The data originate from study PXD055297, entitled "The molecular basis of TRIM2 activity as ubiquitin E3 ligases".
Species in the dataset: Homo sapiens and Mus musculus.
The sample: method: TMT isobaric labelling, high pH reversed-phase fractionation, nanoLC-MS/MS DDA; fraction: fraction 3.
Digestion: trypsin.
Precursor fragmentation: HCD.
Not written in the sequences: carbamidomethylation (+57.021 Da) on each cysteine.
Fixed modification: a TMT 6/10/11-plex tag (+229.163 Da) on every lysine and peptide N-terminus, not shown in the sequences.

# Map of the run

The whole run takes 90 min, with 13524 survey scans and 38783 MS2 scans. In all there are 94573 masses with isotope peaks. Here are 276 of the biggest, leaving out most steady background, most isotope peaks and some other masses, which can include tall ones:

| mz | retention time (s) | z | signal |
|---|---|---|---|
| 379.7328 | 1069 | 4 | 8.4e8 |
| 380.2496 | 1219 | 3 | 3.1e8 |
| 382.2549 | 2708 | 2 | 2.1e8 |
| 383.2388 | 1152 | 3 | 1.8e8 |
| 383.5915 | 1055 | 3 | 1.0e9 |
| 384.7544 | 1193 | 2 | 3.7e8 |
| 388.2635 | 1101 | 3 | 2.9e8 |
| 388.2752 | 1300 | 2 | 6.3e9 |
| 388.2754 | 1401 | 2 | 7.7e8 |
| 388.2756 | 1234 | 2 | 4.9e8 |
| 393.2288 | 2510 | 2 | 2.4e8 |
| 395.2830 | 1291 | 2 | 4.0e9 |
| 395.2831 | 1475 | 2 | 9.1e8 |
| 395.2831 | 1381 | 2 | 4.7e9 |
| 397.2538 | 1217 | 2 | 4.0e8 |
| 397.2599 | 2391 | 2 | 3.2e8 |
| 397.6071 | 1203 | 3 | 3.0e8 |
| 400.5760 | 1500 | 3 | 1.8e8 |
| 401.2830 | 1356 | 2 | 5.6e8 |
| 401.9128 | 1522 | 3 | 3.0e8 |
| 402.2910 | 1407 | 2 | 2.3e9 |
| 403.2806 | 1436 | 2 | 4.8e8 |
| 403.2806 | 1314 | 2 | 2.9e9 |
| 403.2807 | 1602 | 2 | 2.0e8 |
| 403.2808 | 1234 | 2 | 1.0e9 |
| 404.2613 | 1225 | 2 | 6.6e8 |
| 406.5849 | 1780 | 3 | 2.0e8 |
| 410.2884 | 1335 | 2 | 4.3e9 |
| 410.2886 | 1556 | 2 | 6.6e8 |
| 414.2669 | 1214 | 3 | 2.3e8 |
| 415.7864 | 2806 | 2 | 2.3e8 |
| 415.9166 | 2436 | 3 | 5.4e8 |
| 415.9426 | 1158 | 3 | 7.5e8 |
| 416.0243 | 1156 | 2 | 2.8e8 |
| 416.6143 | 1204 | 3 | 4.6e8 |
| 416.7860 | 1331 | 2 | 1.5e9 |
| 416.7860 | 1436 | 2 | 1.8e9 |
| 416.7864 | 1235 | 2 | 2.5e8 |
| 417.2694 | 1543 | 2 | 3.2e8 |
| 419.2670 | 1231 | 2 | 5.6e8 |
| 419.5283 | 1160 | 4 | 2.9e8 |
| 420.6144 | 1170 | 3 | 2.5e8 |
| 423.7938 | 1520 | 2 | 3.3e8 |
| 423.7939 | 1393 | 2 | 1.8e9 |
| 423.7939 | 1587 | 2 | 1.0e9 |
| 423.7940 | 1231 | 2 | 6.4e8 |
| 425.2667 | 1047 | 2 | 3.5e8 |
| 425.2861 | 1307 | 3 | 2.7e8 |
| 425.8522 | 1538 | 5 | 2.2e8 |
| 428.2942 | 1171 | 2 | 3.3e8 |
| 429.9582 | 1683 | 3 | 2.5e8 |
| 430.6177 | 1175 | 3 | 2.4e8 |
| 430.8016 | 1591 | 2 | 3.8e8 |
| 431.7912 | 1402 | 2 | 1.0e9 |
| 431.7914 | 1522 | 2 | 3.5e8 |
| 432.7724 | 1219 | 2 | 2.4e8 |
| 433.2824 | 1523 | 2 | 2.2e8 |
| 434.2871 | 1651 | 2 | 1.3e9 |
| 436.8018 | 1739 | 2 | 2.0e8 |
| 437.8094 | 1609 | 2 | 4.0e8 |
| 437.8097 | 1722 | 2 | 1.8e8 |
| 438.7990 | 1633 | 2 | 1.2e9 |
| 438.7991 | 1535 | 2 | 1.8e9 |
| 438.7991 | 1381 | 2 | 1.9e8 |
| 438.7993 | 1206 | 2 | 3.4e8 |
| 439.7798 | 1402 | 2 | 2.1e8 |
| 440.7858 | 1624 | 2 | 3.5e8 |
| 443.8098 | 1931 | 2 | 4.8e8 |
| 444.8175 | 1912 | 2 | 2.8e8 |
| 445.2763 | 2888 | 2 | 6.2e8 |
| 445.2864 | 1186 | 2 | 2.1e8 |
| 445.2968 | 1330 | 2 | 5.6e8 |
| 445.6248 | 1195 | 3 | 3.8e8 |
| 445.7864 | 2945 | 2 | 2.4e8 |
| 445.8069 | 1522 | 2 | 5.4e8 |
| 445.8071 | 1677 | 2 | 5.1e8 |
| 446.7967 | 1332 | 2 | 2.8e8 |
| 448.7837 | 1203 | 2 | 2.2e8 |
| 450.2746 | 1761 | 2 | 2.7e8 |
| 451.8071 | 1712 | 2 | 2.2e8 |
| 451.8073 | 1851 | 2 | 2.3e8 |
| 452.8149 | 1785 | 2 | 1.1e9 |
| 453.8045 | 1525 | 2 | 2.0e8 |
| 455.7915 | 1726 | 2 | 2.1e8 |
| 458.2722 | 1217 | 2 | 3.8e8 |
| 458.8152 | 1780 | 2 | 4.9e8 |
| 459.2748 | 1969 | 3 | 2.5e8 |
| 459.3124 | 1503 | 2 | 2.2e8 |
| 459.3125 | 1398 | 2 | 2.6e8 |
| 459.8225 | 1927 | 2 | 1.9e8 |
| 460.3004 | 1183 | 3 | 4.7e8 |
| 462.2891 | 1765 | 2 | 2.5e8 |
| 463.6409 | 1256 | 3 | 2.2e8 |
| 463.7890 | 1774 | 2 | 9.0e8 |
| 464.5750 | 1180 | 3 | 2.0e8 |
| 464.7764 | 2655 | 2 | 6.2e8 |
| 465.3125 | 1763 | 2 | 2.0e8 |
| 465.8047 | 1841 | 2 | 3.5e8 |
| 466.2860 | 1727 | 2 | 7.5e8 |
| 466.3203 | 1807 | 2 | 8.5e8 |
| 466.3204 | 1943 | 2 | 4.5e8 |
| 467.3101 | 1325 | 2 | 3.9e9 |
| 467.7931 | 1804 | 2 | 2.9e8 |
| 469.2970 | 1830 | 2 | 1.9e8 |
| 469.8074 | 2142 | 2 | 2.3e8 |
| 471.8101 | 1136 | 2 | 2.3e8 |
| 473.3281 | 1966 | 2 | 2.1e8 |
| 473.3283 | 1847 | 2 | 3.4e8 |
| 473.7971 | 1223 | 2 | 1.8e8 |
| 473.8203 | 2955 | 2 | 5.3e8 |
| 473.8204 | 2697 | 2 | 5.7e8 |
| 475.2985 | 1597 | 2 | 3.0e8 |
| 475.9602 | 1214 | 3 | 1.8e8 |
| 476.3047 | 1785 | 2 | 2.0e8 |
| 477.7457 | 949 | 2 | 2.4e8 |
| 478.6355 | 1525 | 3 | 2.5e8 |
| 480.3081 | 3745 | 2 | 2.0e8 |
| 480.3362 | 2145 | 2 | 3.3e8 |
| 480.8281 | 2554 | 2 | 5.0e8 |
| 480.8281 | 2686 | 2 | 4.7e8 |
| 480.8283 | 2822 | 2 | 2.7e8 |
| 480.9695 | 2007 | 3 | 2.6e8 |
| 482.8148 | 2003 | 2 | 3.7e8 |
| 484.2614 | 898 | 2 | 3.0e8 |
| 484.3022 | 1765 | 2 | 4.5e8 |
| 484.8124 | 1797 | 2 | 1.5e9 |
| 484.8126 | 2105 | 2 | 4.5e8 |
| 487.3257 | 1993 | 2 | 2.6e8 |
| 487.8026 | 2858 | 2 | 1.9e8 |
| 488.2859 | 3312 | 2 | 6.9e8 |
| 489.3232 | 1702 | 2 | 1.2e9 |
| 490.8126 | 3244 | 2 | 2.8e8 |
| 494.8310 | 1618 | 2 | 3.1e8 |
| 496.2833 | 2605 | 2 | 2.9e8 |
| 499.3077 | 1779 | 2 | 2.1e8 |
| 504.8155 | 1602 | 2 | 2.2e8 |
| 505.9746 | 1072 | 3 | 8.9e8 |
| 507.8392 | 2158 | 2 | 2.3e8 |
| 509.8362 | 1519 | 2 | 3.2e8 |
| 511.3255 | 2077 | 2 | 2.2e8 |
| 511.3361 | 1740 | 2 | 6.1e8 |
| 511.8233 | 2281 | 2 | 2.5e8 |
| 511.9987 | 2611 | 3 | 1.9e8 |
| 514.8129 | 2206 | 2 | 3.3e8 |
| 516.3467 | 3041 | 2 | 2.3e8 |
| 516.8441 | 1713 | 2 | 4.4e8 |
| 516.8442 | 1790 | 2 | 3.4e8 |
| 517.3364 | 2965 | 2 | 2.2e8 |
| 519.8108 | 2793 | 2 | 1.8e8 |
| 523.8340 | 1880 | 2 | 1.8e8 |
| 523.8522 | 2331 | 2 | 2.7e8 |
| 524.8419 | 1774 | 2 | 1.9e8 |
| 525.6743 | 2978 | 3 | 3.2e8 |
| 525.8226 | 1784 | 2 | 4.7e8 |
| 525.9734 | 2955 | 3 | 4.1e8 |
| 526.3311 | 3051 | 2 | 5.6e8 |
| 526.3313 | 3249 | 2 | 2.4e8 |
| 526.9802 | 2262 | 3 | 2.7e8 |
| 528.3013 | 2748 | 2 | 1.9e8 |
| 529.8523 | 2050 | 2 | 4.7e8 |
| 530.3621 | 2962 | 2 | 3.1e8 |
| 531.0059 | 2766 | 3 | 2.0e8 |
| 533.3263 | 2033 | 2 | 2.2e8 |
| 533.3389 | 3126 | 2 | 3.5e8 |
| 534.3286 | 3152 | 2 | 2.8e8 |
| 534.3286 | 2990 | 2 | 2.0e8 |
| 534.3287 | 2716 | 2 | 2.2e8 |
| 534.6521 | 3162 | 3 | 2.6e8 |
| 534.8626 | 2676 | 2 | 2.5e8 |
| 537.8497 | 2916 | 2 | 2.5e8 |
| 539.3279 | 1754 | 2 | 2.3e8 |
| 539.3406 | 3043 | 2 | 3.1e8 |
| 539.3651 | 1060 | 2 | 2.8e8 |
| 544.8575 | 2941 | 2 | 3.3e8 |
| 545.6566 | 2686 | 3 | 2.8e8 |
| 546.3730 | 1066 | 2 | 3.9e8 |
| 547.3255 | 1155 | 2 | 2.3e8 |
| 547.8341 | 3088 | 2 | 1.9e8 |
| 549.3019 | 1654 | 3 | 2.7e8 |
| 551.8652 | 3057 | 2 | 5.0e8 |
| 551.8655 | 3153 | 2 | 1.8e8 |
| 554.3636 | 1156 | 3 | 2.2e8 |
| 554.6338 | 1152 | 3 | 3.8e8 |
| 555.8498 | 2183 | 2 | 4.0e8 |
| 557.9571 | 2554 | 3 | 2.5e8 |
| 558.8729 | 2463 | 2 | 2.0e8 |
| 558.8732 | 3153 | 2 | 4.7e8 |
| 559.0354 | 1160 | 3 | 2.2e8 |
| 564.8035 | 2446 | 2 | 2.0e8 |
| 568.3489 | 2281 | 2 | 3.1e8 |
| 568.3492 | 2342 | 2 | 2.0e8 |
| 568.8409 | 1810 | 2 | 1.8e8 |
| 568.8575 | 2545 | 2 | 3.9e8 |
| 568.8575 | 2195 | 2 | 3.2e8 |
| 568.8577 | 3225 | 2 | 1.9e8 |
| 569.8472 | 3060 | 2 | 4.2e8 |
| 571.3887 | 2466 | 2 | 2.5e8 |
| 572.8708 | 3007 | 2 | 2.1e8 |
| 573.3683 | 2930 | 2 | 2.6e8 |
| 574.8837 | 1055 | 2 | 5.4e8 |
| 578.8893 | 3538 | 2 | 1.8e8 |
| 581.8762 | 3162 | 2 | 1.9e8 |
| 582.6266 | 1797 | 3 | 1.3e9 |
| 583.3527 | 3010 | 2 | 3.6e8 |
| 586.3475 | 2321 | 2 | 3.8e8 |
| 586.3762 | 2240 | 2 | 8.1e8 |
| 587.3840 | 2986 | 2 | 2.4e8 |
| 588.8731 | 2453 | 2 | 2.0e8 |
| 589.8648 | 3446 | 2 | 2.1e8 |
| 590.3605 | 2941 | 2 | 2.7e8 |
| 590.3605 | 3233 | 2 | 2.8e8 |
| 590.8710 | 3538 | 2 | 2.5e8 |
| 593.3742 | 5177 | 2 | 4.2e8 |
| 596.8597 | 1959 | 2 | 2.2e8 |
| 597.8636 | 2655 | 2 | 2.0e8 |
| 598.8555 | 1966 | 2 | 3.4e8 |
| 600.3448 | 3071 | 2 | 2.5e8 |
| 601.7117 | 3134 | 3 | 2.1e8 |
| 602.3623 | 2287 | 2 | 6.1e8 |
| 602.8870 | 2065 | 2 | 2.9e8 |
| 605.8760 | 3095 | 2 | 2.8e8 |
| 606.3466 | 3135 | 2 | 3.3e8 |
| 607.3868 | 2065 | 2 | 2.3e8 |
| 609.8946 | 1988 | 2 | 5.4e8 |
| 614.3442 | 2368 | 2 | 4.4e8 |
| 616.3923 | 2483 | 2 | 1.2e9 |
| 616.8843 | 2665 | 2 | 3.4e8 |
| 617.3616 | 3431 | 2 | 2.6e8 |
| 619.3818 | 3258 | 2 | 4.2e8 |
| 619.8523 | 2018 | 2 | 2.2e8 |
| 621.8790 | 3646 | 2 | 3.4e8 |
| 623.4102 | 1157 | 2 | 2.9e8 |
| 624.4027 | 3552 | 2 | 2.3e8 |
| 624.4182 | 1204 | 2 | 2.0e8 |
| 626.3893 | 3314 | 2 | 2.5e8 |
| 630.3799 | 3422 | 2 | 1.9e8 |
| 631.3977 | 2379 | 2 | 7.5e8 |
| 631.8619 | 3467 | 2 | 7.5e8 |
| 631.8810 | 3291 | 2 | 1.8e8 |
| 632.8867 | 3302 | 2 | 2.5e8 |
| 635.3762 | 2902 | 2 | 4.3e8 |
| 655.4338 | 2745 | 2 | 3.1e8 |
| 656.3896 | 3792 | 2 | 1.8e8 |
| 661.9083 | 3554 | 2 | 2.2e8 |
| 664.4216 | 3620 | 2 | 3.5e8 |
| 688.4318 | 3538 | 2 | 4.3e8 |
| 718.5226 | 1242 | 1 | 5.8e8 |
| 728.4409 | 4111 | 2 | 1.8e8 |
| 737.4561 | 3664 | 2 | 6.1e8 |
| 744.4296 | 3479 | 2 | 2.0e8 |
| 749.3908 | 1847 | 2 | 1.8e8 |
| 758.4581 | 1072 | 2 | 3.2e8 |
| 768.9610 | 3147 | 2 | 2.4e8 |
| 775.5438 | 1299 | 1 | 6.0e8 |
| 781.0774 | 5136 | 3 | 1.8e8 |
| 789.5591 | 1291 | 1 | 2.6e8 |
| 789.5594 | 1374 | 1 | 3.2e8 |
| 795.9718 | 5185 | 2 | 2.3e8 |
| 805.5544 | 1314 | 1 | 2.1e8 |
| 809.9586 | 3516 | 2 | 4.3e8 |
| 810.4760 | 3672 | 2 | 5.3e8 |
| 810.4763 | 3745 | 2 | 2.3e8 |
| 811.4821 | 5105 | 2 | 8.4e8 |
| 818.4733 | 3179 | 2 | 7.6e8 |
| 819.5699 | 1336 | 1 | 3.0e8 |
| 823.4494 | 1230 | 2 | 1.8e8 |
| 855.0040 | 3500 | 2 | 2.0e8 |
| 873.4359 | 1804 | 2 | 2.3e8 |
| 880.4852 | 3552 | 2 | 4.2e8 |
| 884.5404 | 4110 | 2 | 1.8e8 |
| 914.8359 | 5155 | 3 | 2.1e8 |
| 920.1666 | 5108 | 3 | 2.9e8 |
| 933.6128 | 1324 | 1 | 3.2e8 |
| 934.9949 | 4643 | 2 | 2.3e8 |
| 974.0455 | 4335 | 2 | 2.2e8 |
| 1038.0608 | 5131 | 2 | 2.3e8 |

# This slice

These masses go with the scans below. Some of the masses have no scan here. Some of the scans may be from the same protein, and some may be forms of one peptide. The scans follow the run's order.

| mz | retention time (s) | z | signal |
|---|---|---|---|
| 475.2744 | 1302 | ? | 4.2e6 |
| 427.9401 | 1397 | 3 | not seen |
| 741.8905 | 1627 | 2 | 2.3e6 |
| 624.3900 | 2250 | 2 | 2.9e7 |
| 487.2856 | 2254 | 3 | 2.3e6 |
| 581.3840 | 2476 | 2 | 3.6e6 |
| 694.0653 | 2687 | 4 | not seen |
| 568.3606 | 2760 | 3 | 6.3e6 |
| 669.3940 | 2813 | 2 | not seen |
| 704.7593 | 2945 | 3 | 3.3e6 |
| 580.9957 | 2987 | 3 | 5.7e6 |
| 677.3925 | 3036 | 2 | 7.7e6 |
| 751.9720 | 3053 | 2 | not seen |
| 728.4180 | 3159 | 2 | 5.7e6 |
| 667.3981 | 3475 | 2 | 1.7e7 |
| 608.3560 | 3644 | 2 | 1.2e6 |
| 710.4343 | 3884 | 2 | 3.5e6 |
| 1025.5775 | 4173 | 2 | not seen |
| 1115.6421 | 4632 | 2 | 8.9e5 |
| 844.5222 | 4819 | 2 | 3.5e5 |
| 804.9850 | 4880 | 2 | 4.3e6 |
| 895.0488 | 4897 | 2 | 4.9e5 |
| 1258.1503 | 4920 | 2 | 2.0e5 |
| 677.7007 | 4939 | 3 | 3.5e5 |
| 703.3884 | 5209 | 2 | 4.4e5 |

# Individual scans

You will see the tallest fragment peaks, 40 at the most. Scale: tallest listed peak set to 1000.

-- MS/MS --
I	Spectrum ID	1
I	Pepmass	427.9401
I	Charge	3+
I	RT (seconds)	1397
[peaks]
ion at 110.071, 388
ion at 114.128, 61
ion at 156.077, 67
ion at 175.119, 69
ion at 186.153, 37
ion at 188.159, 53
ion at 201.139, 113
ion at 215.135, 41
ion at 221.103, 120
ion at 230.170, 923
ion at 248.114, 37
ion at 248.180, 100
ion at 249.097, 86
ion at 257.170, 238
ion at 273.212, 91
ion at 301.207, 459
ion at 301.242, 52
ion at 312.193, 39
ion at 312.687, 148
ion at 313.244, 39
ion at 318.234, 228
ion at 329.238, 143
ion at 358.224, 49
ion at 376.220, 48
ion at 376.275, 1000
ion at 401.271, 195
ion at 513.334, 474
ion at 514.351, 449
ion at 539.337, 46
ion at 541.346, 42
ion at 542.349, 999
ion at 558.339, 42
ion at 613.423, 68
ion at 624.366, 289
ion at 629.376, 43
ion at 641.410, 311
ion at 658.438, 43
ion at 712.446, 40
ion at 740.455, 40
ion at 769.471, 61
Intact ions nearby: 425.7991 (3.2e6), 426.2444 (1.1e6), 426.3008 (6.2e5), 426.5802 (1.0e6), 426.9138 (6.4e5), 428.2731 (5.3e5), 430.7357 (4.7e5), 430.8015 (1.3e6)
Ranking:
* AQLVQHK, 95%
Source protein: Dystonin (Dst, Q91ZU6)
Assigned peaks: {"376.275": "y1", "542.349": "b3", "230.170": "tag ion", "513.334": "y2", "301.207": "b1", "514.351": "a3", "110.071": "H immonium", "624.366": "y3-NH3", "257.170": "y2^2+", "401.271": "a2", "312.687": "y3-NH3^2+", "273.212": "a1", "769.471": "b5", "740.455": "y4"}

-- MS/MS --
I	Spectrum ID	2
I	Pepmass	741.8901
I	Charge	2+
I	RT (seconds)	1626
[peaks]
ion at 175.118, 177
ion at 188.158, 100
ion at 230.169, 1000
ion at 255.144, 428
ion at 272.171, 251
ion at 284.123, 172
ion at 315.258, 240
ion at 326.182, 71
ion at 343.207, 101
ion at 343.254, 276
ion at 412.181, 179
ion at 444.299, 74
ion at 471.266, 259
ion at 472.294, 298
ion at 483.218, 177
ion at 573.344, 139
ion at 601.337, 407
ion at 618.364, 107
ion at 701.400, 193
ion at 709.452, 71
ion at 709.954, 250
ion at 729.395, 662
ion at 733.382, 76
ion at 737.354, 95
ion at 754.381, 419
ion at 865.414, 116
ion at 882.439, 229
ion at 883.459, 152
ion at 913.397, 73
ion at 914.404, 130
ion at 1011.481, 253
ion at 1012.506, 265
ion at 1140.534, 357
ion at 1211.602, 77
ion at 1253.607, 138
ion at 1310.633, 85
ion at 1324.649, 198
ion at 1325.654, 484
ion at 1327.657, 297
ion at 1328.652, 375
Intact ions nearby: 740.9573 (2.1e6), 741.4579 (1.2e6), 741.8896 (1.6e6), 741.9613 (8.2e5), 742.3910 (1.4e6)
Ranking:
* LEEQPGEQAPR, 99%
Source protein: Hepatoma-derived growth factor-related protein 2 (Hdgfl2, Q3UMU9)
Assigned peaks: {"230.169": "tag ion", "729.395": "b4", "255.144": "y2-NH3", "754.381": "y7", "601.337": "b3", "472.294": "b2", "343.254": "b1", "1012.506": "b7", "471.266": "y4", "1011.481": "y9", "272.171": "y2", "315.258": "a1", "882.439": "y8", "701.400": "a4", "412.181": "internal EQPG", "483.218": "internal PGEQA", "175.118": "y1", "284.123": "internal PGE", "573.344": "a3", "865.414": "y8-NH3", "343.207": "y3", "737.354": "y7-NH3", "1211.602": "b9", "733.382": "precursor-NH3^2+", "444.299": "a2", "326.182": "y3-NH3"}

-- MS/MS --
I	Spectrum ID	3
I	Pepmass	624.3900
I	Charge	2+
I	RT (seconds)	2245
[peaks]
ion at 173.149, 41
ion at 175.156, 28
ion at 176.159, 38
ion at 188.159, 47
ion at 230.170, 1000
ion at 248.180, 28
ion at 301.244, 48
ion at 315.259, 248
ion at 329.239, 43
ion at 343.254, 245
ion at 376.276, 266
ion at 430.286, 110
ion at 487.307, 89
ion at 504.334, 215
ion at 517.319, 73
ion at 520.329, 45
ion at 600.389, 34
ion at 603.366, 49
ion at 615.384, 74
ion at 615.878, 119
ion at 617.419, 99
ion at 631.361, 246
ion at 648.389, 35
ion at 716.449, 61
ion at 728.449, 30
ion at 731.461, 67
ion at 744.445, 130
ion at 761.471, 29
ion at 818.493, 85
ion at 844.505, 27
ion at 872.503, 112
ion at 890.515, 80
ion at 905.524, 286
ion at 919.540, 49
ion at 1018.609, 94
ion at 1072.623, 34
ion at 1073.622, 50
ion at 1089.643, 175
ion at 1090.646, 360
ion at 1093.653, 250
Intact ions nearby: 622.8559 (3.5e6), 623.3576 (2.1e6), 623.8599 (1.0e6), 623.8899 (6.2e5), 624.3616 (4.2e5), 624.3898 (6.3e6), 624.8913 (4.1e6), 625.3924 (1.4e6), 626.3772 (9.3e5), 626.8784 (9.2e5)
Ranking:
* ISSNIQK, 90%
Assigned peaks: {"230.170": "tag ion", "905.524": "y6", "376.276": "y1", "315.259": "a1", "631.361": "b4", "343.254": "b1", "504.334": "y2", "744.445": "b5", "615.878": "precursor-NH3^2+", "872.503": "b6", "430.286": "b2", "617.419": "y3", "487.307": "y2-NH3", "818.493": "y5", "615.384": "precursor-H2O^2+", "517.319": "b3", "731.461": "y4", "716.449": "a5", "603.366": "a4", "600.389": "y3-NH3", "844.505": "a6"}
Further peaks fit a co-eluting peptide: VSALQGSK, 2+, precursor 624.39. Ions: y3 520.329, y4 648.389, b5 728.449, y5 761.471, y7 919.540

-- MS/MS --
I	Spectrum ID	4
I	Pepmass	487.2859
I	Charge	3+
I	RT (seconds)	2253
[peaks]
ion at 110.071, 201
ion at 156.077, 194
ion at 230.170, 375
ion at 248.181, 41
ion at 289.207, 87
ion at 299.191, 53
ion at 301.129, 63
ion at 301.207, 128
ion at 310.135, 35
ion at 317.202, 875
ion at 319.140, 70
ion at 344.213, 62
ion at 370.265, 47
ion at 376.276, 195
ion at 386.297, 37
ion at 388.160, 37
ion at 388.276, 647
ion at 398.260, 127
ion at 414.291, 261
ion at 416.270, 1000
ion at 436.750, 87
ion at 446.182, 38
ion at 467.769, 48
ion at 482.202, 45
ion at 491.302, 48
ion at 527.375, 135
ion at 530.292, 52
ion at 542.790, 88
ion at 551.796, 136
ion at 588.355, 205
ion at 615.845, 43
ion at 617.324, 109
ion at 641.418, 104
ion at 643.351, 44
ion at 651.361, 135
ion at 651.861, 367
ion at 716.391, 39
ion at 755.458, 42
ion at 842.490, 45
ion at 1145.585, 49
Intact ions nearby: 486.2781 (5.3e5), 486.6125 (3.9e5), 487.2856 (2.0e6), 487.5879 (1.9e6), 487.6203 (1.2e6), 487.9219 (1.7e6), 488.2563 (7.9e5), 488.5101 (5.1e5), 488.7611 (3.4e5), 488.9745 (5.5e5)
Ranking:
* NWSVRPDK, 90%
Source protein: DDB1- and CUL4-associated factor 7 (Dcaf7, P61963)
Assigned peaks: {"230.170": "tag ion", "588.355": "y3", "376.276": "y1", "617.324": "b3", "542.790": "b7^2+", "436.750": "b5^2+", "344.213": "b1", "530.292": "b2", "491.302": "y2", "716.391": "b4"}

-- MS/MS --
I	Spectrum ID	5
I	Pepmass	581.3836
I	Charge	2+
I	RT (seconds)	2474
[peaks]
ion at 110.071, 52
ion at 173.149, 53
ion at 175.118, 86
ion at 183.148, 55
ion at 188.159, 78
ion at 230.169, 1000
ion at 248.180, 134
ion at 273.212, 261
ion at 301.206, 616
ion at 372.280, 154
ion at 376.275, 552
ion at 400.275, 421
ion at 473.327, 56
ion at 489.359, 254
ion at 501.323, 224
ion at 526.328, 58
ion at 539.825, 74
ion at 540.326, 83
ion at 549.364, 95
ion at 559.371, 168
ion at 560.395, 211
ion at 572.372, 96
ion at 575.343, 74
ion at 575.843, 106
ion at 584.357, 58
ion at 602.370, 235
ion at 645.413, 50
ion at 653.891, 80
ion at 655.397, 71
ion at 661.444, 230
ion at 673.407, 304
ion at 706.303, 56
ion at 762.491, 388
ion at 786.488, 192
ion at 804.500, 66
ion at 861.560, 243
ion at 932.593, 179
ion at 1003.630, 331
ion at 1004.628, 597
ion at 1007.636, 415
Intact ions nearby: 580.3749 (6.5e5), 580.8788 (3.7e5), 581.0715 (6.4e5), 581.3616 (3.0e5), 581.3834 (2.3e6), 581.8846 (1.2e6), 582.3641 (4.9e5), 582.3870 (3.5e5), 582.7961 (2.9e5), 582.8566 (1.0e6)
Ranking:
* AVTTALK, 99%
Source protein: Dystonin (Dst, Q91ZU6)
Assigned peaks: {"230.169": "tag ion", "301.206": "b1", "376.275": "y1", "400.275": "b2", "762.491": "y5", "673.407": "b5", "273.212": "a1", "489.359": "y2", "861.560": "y6", "602.370": "b4", "661.444": "y4", "501.323": "b3", "560.395": "y3", "786.488": "b6", "372.280": "a2", "572.372": "precursor-H2O^2+", "655.397": "b5-H2O", "584.357": "b4-H2O", "473.327": "a3", "645.413": "a5"}

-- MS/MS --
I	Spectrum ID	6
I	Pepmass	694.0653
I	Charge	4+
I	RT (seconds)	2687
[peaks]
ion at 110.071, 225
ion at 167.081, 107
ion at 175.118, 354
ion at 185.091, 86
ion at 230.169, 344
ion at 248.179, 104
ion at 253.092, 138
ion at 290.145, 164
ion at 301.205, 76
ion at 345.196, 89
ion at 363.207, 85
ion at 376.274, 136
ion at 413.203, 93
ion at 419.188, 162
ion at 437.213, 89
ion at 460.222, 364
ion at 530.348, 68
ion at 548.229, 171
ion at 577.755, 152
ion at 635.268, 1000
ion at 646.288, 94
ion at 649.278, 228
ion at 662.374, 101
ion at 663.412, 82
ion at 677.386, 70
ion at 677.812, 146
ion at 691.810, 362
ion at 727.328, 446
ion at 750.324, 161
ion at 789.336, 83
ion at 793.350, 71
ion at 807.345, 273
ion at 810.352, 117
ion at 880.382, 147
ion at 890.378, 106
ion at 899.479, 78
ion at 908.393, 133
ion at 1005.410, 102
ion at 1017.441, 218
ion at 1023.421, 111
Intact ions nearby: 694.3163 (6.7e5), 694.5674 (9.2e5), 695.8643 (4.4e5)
Ranking:
* DN[+0.9840]GEFSHHDLAPSLDTGTTEEDR, 99%
Source protein: Nuclear pore complex protein Nup107 (Nup107, Q8BH74)
Assigned peaks: {"635.268": "b9^2+", "727.328": "b11^2+", "460.222": "b2", "691.810": "b10^2+", "175.118": "y1", "230.169": "tag ion", "807.345": "y7", "649.278": "y5", "110.071": "H immonium", "1017.441": "b7", "548.229": "y4", "290.145": "y2", "419.188": "y3", "750.324": "y6", "577.755": "b8^2+", "880.382": "b6", "253.092": "internal HD", "908.393": "y8", "810.352": "y22^3+", "1023.421": "y9", "167.081": "internal PS-H2O", "890.378": "y8-H2O", "1005.410": "y9-H2O", "646.288": "b4", "413.203": "internal PSLD", "345.196": "b1", "437.213": "internal HDLA", "185.091": "internal PS", "789.336": "y7-H2O", "793.350": "b5"}

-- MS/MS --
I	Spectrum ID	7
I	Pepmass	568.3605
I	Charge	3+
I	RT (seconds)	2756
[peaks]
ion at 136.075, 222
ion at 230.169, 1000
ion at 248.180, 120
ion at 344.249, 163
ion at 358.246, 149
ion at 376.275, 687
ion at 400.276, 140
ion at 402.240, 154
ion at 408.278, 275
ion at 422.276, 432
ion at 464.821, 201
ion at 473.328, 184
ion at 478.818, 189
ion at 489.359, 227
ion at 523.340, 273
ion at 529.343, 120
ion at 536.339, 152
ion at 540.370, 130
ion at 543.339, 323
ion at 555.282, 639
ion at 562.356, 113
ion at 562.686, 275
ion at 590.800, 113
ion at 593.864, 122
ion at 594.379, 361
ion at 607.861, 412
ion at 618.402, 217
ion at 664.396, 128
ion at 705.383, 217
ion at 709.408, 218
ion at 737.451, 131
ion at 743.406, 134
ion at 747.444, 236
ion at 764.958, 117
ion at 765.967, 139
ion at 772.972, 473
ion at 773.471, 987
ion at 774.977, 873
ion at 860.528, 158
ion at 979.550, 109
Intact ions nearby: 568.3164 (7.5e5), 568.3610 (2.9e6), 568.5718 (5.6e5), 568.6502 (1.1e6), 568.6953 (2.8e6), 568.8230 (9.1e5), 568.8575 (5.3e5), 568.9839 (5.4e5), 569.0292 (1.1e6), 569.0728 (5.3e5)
Ranking:
* KQQIEELK, 65%
* KQQLEELK, 35%
Leucine and isoleucine cannot be told apart here.
Source protein: Dystonin (Dst, Q91ZU6) (or a close relative)
Assigned peaks, assuming the first: {"230.169": "tag ion", "376.275": "y1", "422.276": "b3^2+", "607.861": "b6^2+", "543.339": "b5^2+", "562.686": "precursor-NH3^3+", "747.444": "y4", "489.359": "y2", "618.402": "y3", "478.818": "b4^2+", "860.528": "y5", "358.246": "b2^2+", "664.396": "b7^2+", "562.356": "precursor-H2O^3+"}

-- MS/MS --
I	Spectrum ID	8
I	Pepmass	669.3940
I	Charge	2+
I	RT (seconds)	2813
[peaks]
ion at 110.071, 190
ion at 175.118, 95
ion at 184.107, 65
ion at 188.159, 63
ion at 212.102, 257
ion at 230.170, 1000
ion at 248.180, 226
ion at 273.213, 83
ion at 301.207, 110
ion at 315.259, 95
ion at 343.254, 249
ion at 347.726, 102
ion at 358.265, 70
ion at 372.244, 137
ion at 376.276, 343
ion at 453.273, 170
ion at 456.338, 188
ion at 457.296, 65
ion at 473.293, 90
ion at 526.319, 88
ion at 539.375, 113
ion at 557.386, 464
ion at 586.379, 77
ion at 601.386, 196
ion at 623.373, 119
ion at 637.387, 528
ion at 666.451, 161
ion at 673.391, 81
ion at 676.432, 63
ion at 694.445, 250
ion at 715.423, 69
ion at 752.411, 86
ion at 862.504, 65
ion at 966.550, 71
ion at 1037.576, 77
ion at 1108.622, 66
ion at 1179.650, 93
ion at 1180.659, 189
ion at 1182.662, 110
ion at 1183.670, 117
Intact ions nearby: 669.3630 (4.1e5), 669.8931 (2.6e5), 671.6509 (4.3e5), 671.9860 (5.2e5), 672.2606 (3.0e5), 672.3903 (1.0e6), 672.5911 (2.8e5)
Ranking:
* AATLEGW[+3.9949]K, 90%
Source protein: Nuclear pore complex protein Nup107 (Nup107, Q8BH74)
Assigned peaks: {"230.170": "tag ion", "376.276": "y1", "372.244": "b2", "623.373": "y3", "301.207": "b1", "473.293": "b3", "752.411": "y4", "273.213": "a1", "586.379": "b4", "1037.576": "y7", "966.550": "y6", "358.265": "y1-H2O", "715.423": "b5"}

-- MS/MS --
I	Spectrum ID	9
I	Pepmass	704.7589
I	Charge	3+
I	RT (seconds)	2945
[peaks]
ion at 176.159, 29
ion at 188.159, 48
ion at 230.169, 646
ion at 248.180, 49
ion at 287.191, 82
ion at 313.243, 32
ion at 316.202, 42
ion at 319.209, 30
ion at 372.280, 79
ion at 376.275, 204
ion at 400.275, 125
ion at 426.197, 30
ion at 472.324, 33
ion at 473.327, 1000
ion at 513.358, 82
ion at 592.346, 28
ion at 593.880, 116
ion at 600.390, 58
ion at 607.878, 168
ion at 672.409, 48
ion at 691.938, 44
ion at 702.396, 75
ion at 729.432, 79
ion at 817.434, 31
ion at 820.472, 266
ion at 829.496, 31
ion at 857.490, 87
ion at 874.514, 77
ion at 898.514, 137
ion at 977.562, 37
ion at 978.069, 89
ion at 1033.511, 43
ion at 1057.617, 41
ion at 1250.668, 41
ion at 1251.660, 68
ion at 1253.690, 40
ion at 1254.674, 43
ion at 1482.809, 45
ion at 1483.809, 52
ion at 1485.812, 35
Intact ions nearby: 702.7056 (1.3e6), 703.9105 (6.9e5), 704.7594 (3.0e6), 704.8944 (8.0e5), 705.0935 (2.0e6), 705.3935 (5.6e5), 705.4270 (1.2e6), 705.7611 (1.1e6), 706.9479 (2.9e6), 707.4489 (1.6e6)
Ranking:
* GLLSEQKPVGGDPK, 99%
Source protein: Dystonin (Dst, Q91ZU6)
Assigned peaks: {"473.327": "y2", "230.169": "tag ion", "820.472": "b12^2+", "376.275": "y1", "607.878": "b7^2+", "898.514": "y7", "400.275": "b2", "857.490": "b6", "287.191": "b1", "513.358": "b3", "729.432": "b5", "372.280": "a2", "702.396": "y5", "600.390": "b4", "829.496": "a6", "426.197": "internal PVGGD"}

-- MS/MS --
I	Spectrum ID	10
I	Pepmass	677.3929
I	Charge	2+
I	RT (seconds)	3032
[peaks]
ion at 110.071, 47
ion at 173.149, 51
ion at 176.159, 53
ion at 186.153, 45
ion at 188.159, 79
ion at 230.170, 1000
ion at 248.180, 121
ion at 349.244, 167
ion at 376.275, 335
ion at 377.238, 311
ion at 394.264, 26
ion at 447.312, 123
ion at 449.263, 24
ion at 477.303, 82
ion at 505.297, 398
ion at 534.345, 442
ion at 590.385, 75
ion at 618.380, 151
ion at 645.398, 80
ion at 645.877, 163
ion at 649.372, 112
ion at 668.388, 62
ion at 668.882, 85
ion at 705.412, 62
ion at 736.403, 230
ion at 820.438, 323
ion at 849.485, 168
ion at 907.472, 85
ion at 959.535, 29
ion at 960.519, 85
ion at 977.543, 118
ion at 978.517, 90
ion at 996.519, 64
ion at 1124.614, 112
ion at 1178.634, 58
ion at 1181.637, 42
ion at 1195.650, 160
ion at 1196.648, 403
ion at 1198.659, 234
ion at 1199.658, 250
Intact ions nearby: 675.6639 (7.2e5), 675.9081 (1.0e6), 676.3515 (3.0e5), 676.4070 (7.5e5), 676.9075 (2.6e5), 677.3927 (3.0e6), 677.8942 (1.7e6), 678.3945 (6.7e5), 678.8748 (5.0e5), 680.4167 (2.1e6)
Ranking:
* FQLSDSAK, 99%
Source protein: Guanine nucleotide-binding protein subunit alpha-11 (Gna11, P21278)
Assigned peaks: {"230.170": "tag ion", "534.345": "y3", "505.297": "b2", "376.275": "y1", "820.438": "b5", "377.238": "b1", "736.403": "y5", "849.485": "y6", "349.244": "a1", "618.380": "b3", "447.312": "y2", "977.543": "y7", "649.372": "y4", "978.517": "b7", "960.519": "y7-NH3", "668.882": "precursor-NH3^2+", "907.472": "b6", "477.303": "a2", "590.385": "a3", "668.388": "precursor-H2O^2+", "705.412": "b4", "959.535": "y7-H2O"}

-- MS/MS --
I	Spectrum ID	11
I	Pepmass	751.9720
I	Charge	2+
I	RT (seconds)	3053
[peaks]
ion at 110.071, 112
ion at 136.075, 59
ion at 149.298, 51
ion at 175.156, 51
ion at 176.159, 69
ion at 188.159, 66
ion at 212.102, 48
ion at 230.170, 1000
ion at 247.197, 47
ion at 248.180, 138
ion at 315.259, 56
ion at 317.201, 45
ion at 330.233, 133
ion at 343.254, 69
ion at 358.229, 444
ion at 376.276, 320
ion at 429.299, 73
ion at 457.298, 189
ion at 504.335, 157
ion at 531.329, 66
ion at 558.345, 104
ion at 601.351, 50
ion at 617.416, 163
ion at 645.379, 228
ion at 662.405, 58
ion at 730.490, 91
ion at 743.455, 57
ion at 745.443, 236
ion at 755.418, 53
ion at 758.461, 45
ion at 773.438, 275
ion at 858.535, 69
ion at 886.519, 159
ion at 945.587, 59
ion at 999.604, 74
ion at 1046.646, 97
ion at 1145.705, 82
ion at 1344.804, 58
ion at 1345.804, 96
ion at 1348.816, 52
Ranking:
* QVTSQILQK, 99%
Source protein: Hepatoma-derived growth factor-related protein 2 (Hdgfl2, Q3UMU9)
Assigned peaks: {"230.170": "tag ion", "358.229": "b1", "376.276": "y1", "773.438": "b5", "745.443": "a5", "645.379": "b4", "457.298": "b2", "617.416": "y3", "886.519": "b6", "504.335": "y2", "330.233": "a1", "558.345": "b3", "1046.646": "y7", "730.490": "y4", "1145.705": "y8", "999.604": "b7", "429.299": "a2", "945.587": "y6", "743.455": "precursor-NH3^2+", "755.418": "b5-H2O"}

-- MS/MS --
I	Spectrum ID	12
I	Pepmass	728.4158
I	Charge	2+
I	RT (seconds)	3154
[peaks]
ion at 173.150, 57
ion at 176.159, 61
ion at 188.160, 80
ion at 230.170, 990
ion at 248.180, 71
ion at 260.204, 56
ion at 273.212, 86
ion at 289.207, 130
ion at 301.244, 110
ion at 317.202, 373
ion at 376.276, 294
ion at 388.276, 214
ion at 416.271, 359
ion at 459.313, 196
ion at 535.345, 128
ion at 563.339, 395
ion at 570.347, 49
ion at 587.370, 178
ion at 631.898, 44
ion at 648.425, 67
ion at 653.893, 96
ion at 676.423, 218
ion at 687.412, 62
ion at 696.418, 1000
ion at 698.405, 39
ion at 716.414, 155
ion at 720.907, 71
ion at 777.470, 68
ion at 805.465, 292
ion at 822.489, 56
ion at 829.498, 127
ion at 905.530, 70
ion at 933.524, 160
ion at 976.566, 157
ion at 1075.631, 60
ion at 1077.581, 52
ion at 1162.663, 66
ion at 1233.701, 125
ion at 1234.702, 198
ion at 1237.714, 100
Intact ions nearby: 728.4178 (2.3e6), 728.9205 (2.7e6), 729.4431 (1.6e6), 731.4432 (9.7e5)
Ranking:
* SVFLEQM[+15.9949]K, 99%
Source protein: eIF5-mimic protein 2 (Bzw1, Q9CQC6)
Assigned peaks: {"696.418": "precursor-CH4SO^2+", "230.170": "tag ion", "563.339": "b3", "317.202": "b1", "416.271": "b2", "376.276": "y1", "805.465": "b5", "676.423": "b4", "388.276": "a2", "459.313": "y2-CH4SO", "587.370": "y3-CH4SO", "933.524": "b6", "976.566": "y6-CH4SO", "716.414": "y4-CH4SO", "289.207": "a1", "535.345": "a3", "829.498": "y5-CH4SO", "905.530": "a6", "777.470": "a5", "648.425": "a4", "1075.631": "y7-CH4SO"}

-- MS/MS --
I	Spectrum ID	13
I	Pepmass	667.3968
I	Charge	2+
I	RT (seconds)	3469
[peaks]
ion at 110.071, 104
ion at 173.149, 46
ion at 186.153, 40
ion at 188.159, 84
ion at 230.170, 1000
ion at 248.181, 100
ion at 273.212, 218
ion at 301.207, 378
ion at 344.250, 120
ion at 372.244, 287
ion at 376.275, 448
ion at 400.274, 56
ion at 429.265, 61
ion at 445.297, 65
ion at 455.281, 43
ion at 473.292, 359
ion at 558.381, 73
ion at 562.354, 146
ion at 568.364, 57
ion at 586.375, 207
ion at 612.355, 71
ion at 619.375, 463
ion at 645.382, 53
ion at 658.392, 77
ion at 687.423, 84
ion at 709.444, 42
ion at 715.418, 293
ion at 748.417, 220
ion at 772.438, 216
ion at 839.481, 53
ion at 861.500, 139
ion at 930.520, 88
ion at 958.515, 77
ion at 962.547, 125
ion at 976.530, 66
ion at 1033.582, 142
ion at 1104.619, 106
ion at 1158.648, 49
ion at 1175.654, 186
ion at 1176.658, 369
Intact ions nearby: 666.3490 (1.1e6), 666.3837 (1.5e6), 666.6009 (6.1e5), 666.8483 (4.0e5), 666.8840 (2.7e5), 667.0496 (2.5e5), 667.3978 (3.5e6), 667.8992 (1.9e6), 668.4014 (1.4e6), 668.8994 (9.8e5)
Against scan 8, the neutral mass is about 3.99 Da lighter. The peaks in common include that scan's b1, b2, b3, b4, b5 and y1. Moved by the same mass: scan 8's y3 to 619.375, y4 to 748.417, y6 to 962.547, y7 to 1033.582.
Ranking:
* AATLEGWK, 99%
Source protein: Nuclear pore complex protein Nup107 (Nup107, Q8BH74)
Assigned peaks: {"230.170": "tag ion", "619.375": "y3", "376.275": "y1", "301.207": "b1", "473.292": "b3", "715.418": "b5", "372.244": "b2", "748.417": "y4", "273.212": "a1", "772.438": "b6", "586.375": "b4", "562.354": "y2", "1033.582": "y7", "861.500": "y5", "962.547": "y6", "344.250": "a2", "930.520": "a7", "687.423": "a5", "658.392": "precursor-H2O^2+", "958.515": "b7", "558.381": "a4", "445.297": "a3", "568.364": "b4-H2O", "455.281": "b3-H2O"}

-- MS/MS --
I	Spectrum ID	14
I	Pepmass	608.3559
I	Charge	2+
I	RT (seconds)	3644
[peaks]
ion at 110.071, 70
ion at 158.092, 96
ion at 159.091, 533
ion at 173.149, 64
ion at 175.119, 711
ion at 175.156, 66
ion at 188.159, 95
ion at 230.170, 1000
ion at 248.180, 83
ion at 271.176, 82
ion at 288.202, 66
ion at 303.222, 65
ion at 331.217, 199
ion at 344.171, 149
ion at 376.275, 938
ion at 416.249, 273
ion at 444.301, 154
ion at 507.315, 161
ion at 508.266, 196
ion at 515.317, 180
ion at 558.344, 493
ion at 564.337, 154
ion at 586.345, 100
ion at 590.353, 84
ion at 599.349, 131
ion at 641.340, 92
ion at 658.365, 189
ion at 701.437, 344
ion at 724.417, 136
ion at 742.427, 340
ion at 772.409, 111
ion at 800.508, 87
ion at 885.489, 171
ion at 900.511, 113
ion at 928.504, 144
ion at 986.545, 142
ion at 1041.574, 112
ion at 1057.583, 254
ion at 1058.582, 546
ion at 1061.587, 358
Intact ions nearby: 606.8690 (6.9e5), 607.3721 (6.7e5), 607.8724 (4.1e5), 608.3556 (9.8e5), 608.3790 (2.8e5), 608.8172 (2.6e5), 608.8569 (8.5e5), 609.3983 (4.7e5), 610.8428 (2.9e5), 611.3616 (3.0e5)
Ranking:
* TLNPSWLR, 99%
Source protein: Mitochondrial potassium channel ATP-binding subunit (Abcb8, Q9CXJ4)
Assigned peaks: {"230.170": "tag ion", "175.119": "y1", "159.091": "W immonium", "558.344": "b3", "742.427": "b5", "331.217": "b1", "658.365": "y5", "885.489": "y7", "444.301": "b2", "928.504": "b6", "724.417": "b5-H2O", "599.349": "precursor-H2O^2+", "900.511": "a6", "772.409": "y6", "158.092": "y1-NH3", "641.340": "y5-NH3", "271.176": "y2-NH3", "288.202": "y2", "303.222": "a1"}

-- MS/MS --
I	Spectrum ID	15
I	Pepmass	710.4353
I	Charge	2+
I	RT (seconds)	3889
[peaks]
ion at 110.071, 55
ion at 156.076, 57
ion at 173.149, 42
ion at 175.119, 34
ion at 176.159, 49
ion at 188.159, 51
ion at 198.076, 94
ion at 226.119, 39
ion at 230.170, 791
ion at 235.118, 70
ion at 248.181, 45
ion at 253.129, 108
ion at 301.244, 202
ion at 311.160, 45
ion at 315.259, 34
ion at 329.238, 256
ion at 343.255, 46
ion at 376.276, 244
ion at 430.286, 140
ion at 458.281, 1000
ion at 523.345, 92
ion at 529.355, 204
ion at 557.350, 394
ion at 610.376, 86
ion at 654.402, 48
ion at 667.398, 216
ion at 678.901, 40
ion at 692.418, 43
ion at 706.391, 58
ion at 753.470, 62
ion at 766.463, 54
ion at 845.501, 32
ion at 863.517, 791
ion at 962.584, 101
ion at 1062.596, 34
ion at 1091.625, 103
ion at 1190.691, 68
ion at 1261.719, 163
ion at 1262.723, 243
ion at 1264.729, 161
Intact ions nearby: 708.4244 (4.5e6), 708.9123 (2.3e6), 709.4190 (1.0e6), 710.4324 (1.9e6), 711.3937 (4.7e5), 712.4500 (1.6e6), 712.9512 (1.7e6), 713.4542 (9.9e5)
Ranking:
* VEVPVGSFK, 99%
Source protein: Plectin (Plec, Q9QXS1)
Assigned peaks: {"458.281": "b2", "230.170": "tag ion", "863.517": "y6", "557.350": "b3", "329.238": "b1", "376.276": "y1", "667.398": "y4", "529.355": "a3", "301.244": "a1", "430.286": "a2", "1091.625": "y8", "962.584": "y7", "523.345": "y2", "610.376": "y3", "753.470": "b5", "766.463": "y5", "654.402": "b4", "845.501": "y6-H2O"}

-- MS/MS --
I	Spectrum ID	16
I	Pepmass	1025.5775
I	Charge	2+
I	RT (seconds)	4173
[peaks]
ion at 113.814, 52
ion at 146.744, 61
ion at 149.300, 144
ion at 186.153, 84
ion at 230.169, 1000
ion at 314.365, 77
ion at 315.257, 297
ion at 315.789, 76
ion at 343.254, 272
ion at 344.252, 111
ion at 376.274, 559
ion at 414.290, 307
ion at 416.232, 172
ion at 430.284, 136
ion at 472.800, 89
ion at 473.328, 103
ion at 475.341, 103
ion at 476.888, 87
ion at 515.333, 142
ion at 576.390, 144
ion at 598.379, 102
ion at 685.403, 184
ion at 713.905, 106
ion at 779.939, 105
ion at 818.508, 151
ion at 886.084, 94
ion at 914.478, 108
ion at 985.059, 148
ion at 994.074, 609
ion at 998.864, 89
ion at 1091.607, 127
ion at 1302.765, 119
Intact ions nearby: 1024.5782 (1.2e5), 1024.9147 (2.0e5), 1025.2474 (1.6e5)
Ranking:
* LATM[+15.9949]SPIGTDLETVK, 99%
Source protein: Dystonin (Dst, Q91ZU6)
Assigned peaks: {"230.169": "tag ion", "376.274": "y1", "414.290": "b2", "315.257": "a1", "343.254": "b1", "685.403": "b5-CH4SO", "818.508": "y5", "576.390": "y3", "515.333": "b3", "1091.607": "y8", "475.341": "y2"}

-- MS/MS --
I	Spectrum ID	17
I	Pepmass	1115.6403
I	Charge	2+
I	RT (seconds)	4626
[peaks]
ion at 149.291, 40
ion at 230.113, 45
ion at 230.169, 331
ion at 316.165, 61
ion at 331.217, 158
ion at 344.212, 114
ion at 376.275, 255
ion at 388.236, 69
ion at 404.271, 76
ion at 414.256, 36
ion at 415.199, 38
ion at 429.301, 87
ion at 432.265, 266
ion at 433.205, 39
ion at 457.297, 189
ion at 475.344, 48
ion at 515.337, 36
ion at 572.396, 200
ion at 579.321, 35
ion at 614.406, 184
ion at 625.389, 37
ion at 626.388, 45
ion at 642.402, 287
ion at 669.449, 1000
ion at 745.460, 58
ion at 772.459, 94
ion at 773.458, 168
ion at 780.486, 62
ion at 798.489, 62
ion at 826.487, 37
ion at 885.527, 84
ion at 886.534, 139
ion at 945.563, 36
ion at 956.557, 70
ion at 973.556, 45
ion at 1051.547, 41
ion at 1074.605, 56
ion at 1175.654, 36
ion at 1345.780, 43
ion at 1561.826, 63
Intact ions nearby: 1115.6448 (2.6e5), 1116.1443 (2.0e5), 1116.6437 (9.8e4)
Ranking:
* TTPLPSFTTVASEPPVK, 99%
Source protein: Bromodomain-containing protein 8 (Brd8, Q8R3B7)
Assigned peaks: {"669.449": "y4", "230.169": "tag ion", "642.402": "b4", "432.265": "b2", "376.275": "y1", "572.396": "y3", "614.406": "a4", "331.217": "b1", "885.527": "y6", "404.271": "a2", "956.557": "y7", "1561.826": "b13", "798.489": "y5", "780.486": "y5-H2O", "1074.605": "b8", "475.344": "y2", "973.556": "b7", "433.205": "internal PSFT", "826.487": "b6", "414.256": "b2-H2O", "1175.654": "b9", "945.563": "a7"}

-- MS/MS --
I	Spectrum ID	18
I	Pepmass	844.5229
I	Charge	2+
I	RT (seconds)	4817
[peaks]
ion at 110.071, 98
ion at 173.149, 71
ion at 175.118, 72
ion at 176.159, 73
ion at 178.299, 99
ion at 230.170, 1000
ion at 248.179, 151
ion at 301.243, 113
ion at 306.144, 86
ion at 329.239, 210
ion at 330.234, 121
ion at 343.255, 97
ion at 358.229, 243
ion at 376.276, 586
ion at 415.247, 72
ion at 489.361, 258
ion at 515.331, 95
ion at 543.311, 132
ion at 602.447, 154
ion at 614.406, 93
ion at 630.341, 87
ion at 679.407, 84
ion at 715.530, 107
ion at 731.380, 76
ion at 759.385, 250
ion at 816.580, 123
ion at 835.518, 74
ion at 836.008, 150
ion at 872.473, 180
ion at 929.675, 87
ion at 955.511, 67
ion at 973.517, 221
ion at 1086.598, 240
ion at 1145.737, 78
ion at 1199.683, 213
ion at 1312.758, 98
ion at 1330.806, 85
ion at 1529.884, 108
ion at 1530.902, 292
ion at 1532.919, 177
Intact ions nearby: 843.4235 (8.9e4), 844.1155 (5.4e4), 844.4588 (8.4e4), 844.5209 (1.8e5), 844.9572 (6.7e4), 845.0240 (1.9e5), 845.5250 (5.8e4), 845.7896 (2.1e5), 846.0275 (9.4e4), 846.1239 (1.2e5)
Ranking:
* QGQSELTLLLK, 99%
Source protein: eIF5-mimic protein 2 (Bzw1, Q9CQC6)
Assigned peaks: {"230.170": "tag ion", "376.276": "y1", "489.361": "y2", "759.385": "b5", "358.229": "b1", "1086.598": "b8", "973.517": "b7", "1199.683": "b9", "872.473": "b6", "602.447": "y3", "836.008": "precursor-NH3^2+", "543.311": "b3", "816.580": "y5", "330.234": "a1", "715.530": "y4", "1312.758": "b10", "929.675": "y6", "630.341": "b4", "1330.806": "y10", "1145.737": "y8", "835.518": "precursor-H2O^2+", "415.247": "b2", "955.511": "b7-H2O"}

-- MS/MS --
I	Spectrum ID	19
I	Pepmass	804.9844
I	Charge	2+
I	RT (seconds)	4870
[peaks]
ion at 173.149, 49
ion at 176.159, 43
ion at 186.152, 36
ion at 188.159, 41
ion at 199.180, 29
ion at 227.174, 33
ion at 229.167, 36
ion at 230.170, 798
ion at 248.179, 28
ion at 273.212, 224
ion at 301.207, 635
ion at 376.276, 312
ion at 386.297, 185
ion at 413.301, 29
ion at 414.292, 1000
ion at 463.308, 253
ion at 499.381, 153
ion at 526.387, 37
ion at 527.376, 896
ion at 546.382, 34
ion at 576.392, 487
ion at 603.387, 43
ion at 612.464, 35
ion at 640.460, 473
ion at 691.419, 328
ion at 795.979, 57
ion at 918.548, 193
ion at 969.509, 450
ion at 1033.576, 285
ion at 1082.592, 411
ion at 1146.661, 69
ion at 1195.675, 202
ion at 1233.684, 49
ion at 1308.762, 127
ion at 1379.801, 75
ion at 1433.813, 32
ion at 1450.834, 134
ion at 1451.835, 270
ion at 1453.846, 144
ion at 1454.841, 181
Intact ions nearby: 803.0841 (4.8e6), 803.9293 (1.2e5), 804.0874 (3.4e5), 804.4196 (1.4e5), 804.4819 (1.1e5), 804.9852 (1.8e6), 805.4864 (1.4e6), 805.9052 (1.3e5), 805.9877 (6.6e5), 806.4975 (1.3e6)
Ranking:
* ALIIYDDLSK, 99%
Source protein: ATP synthase F(1) complex subunit alpha, mitochondrial (Atp5f1a, Q03265)
Assigned peaks: {"414.292": "b2", "527.376": "b3", "230.170": "tag ion", "301.207": "b1", "576.392": "y3", "640.460": "b4", "969.509": "y6", "1082.592": "y7", "691.419": "y4", "376.276": "y1", "1033.576": "b7", "463.308": "y2", "273.212": "a1", "1195.675": "y8", "918.548": "b6", "386.297": "a2", "499.381": "a3", "1308.762": "y9", "1146.661": "b8", "795.979": "precursor-H2O^2+", "1233.684": "b9", "612.464": "a4", "227.174": "internal LI", "199.180": "internal LI-CO"}

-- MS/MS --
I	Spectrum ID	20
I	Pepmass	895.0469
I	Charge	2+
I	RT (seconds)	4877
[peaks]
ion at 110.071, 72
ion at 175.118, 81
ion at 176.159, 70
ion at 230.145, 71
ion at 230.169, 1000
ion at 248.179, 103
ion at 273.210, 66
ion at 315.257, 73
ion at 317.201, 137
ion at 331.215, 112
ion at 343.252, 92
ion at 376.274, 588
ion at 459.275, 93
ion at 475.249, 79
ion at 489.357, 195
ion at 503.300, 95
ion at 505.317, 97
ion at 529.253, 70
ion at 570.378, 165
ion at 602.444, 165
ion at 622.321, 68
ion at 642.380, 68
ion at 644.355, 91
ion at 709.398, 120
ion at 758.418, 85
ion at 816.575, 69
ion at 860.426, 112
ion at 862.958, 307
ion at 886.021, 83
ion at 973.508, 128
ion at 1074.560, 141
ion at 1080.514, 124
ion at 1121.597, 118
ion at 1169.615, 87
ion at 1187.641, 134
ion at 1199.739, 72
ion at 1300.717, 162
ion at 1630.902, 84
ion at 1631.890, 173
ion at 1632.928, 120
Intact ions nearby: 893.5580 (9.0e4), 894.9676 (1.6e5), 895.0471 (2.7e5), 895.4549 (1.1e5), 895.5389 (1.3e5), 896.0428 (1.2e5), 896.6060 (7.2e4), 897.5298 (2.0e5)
Compared with scan 18, the neutral mass is about 101.05 Da heavier. The peaks in common include scan 18's y1, y2, y3 and y5. Shifted by that mass: scan 18's b1 to 459.275 (b2 here), b3 to 644.355 (b4 here), b5 to 860.426 (b6 here), b6 to 973.508 (b7 here), b7 to 1074.560 (b8 here).
Ranking:
* TQGQSELTLLLK, 99%
Source protein: eIF5-mimic protein 2 (Bzw1, Q9CQC6)
Assigned peaks: {"230.169": "tag ion", "376.274": "y1", "489.357": "y2", "602.444": "y3", "1300.717": "b10", "1074.560": "b8", "1187.641": "b9", "973.508": "b7", "331.215": "b1", "860.426": "b6", "459.275": "b2", "644.355": "b4", "1169.615": "b9-H2O", "816.575": "y5"}

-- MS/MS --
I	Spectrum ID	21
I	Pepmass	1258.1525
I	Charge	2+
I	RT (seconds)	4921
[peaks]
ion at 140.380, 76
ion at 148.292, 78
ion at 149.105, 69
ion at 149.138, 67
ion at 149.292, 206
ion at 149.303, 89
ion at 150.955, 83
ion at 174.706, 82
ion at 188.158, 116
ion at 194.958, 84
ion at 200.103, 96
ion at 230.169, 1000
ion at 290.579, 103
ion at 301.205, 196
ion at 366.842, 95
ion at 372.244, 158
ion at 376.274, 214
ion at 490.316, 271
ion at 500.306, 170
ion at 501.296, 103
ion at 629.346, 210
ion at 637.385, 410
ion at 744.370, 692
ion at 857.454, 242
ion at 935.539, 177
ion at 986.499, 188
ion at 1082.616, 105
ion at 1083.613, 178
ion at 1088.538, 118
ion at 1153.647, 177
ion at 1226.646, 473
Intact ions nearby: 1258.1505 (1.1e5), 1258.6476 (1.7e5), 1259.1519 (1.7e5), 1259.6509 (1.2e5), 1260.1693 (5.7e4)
Ranking:
* AAQEDLETM[+15.9949]QAFAQVFNK, 99%
Source protein: eIF5-mimic protein 2 (Bzw1, Q9CQC6)
Assigned peaks: {"230.169": "tag ion", "744.370": "b5", "637.385": "y3", "490.316": "y2", "857.454": "b6", "376.274": "y1", "629.346": "b4", "301.205": "b1", "986.499": "b7", "1153.647": "y8", "500.306": "b3", "372.244": "b2", "1082.616": "y7", "200.103": "internal AQ"}

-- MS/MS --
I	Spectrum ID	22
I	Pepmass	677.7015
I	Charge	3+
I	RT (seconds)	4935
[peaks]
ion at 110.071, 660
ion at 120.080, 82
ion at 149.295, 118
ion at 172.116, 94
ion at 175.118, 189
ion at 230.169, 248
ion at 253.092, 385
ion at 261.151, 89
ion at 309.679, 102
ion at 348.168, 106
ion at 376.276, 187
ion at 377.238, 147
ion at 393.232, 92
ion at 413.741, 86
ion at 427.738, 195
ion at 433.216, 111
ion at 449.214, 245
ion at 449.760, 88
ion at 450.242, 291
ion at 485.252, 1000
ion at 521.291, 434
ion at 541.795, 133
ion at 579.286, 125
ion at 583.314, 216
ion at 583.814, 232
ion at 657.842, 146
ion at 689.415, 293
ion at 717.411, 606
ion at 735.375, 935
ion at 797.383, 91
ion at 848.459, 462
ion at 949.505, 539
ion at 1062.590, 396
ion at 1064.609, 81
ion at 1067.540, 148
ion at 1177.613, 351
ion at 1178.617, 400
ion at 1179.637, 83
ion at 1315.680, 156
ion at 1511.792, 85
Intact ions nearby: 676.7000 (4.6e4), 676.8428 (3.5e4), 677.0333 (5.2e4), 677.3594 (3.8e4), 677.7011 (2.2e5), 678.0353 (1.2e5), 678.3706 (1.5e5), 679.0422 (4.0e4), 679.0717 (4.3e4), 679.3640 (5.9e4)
Ranking: no confident match

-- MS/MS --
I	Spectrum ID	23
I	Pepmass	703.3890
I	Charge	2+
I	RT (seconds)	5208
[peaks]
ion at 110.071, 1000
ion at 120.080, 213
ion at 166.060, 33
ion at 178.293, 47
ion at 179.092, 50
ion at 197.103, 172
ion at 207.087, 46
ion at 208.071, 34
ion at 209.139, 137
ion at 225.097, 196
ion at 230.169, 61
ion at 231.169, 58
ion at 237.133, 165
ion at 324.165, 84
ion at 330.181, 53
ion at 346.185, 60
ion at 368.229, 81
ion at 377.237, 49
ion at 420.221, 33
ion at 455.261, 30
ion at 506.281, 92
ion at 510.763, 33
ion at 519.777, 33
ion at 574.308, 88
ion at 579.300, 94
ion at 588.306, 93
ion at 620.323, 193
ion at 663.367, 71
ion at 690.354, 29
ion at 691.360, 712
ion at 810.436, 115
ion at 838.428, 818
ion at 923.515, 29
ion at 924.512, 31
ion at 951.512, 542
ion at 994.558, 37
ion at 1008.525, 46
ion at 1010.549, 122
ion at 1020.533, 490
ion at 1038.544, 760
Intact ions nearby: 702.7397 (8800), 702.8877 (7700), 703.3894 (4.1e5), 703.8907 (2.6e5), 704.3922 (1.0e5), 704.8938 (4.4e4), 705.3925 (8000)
Ranking:
* FENAFLSHVI, 99%
Source protein: ATP synthase F(1) complex subunit alpha, mitochondrial (Atp5f1a, Q03265)
Assigned peaks: {"110.071": "H immonium", "838.428": "b5", "1038.544": "b7", "691.360": "b4", "951.512": "b6", "1020.533": "b7-H2O", "120.080": "F immonium", "225.097": "internal SH", "620.323": "b3", "197.103": "internal SH-CO", "237.133": "internal HV", "209.139": "internal HV-CO", "1010.549": "a7", "810.436": "a5", "579.300": "b8-H2O^2+", "588.306": "b8^2+", "506.281": "b2", "324.165": "internal SHV", "368.229": "y3", "663.367": "a4", "230.169": "tag ion", "231.169": "y2", "377.237": "b1", "207.087": "internal SH-H2O", "924.512": "a6 iso1", "455.261": "y4", "923.515": "a6"}

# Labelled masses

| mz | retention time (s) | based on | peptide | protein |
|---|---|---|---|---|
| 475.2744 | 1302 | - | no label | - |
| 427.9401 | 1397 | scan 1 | AQLVQHK | Dst |
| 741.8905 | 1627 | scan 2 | LEEQPGEQAPR | Hdgfl2 |
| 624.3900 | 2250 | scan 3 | ISSNIQK | - |
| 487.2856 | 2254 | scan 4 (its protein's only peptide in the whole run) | NWSVRPDK | Dcaf7 (rests on one peptide) |
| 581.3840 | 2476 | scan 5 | AVTTALK | Dst |
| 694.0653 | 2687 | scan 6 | DN[+0.9840]GEFSHHDLAPSLDTGTTEEDR | Nup107 |
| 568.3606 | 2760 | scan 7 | KQQIEELK (I or L uncertain) | Dst (or a close relative) |
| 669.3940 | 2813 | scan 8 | AATLEGW[+3.9949]K | Nup107 |
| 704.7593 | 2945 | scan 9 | GLLSEQKPVGGDPK | Dst |
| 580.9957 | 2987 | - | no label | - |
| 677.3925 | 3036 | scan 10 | FQLSDSAK | Gna11 |
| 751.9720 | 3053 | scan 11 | QVTSQILQK | Hdgfl2 |
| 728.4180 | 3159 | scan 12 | SVFLEQM[+15.9949]K | Bzw1 |
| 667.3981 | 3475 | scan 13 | AATLEGWK | Nup107 |
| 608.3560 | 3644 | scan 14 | TLNPSWLR | Abcb8 |
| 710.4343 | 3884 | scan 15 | VEVPVGSFK | Plec |
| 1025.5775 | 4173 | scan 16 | LATM[+15.9949]SPIGTDLETVK | Dst |
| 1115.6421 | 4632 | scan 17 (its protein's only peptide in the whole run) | TTPLPSFTTVASEPPVK | Brd8 (rests on one peptide) |
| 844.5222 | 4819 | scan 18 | QGQSELTLLLK | Bzw1 |
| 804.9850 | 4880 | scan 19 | ALIIYDDLSK | Atp5f1a |
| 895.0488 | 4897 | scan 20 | TQGQSELTLLLK | Bzw1 |
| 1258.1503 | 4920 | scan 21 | AAQEDLETM[+15.9949]QAFAQVFNK | Bzw1 |
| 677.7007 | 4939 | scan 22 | no label | - |
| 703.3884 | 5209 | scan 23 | FENAFLSHVI | Atp5f1a |

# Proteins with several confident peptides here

- Scans 1, 5, 7, 9 and 16: 5 peptides of Dystonin (Dst, Q91ZU6). These scans cover residues 3680-3686, 6112-6133, 6220-6233 and 6564-6570 of its 7393 residues. 1 of the peptides could also come from a close relative.
- Scans 2 and 11: 2 peptides of Hepatoma-derived growth factor-related protein 2 (Hdgfl2, Q3UMU9). These scans cover residues 503-511 and 572-582 of its 669 residues.
- Scans 6, 8 and 13: 2 peptides of Nuclear pore complex protein Nup107 (Nup107, Q8BH74). These scans cover residues 376-383 and 648-670 of its 926 residues.
- Scans 12, 18, 20 and 21: 4 peptides of eIF5-mimic protein 2 (Bzw1, Q9CQC6). These scans cover residues 99-116, 333-344 and 391-398 of its 419 residues.
- Scans 19 and 23: 2 peptides of ATP synthase F(1) complex subunit alpha, mitochondrial (Atp5f1a, Q03265). These scans cover residues 307-316 and 507-516 of its 553 residues.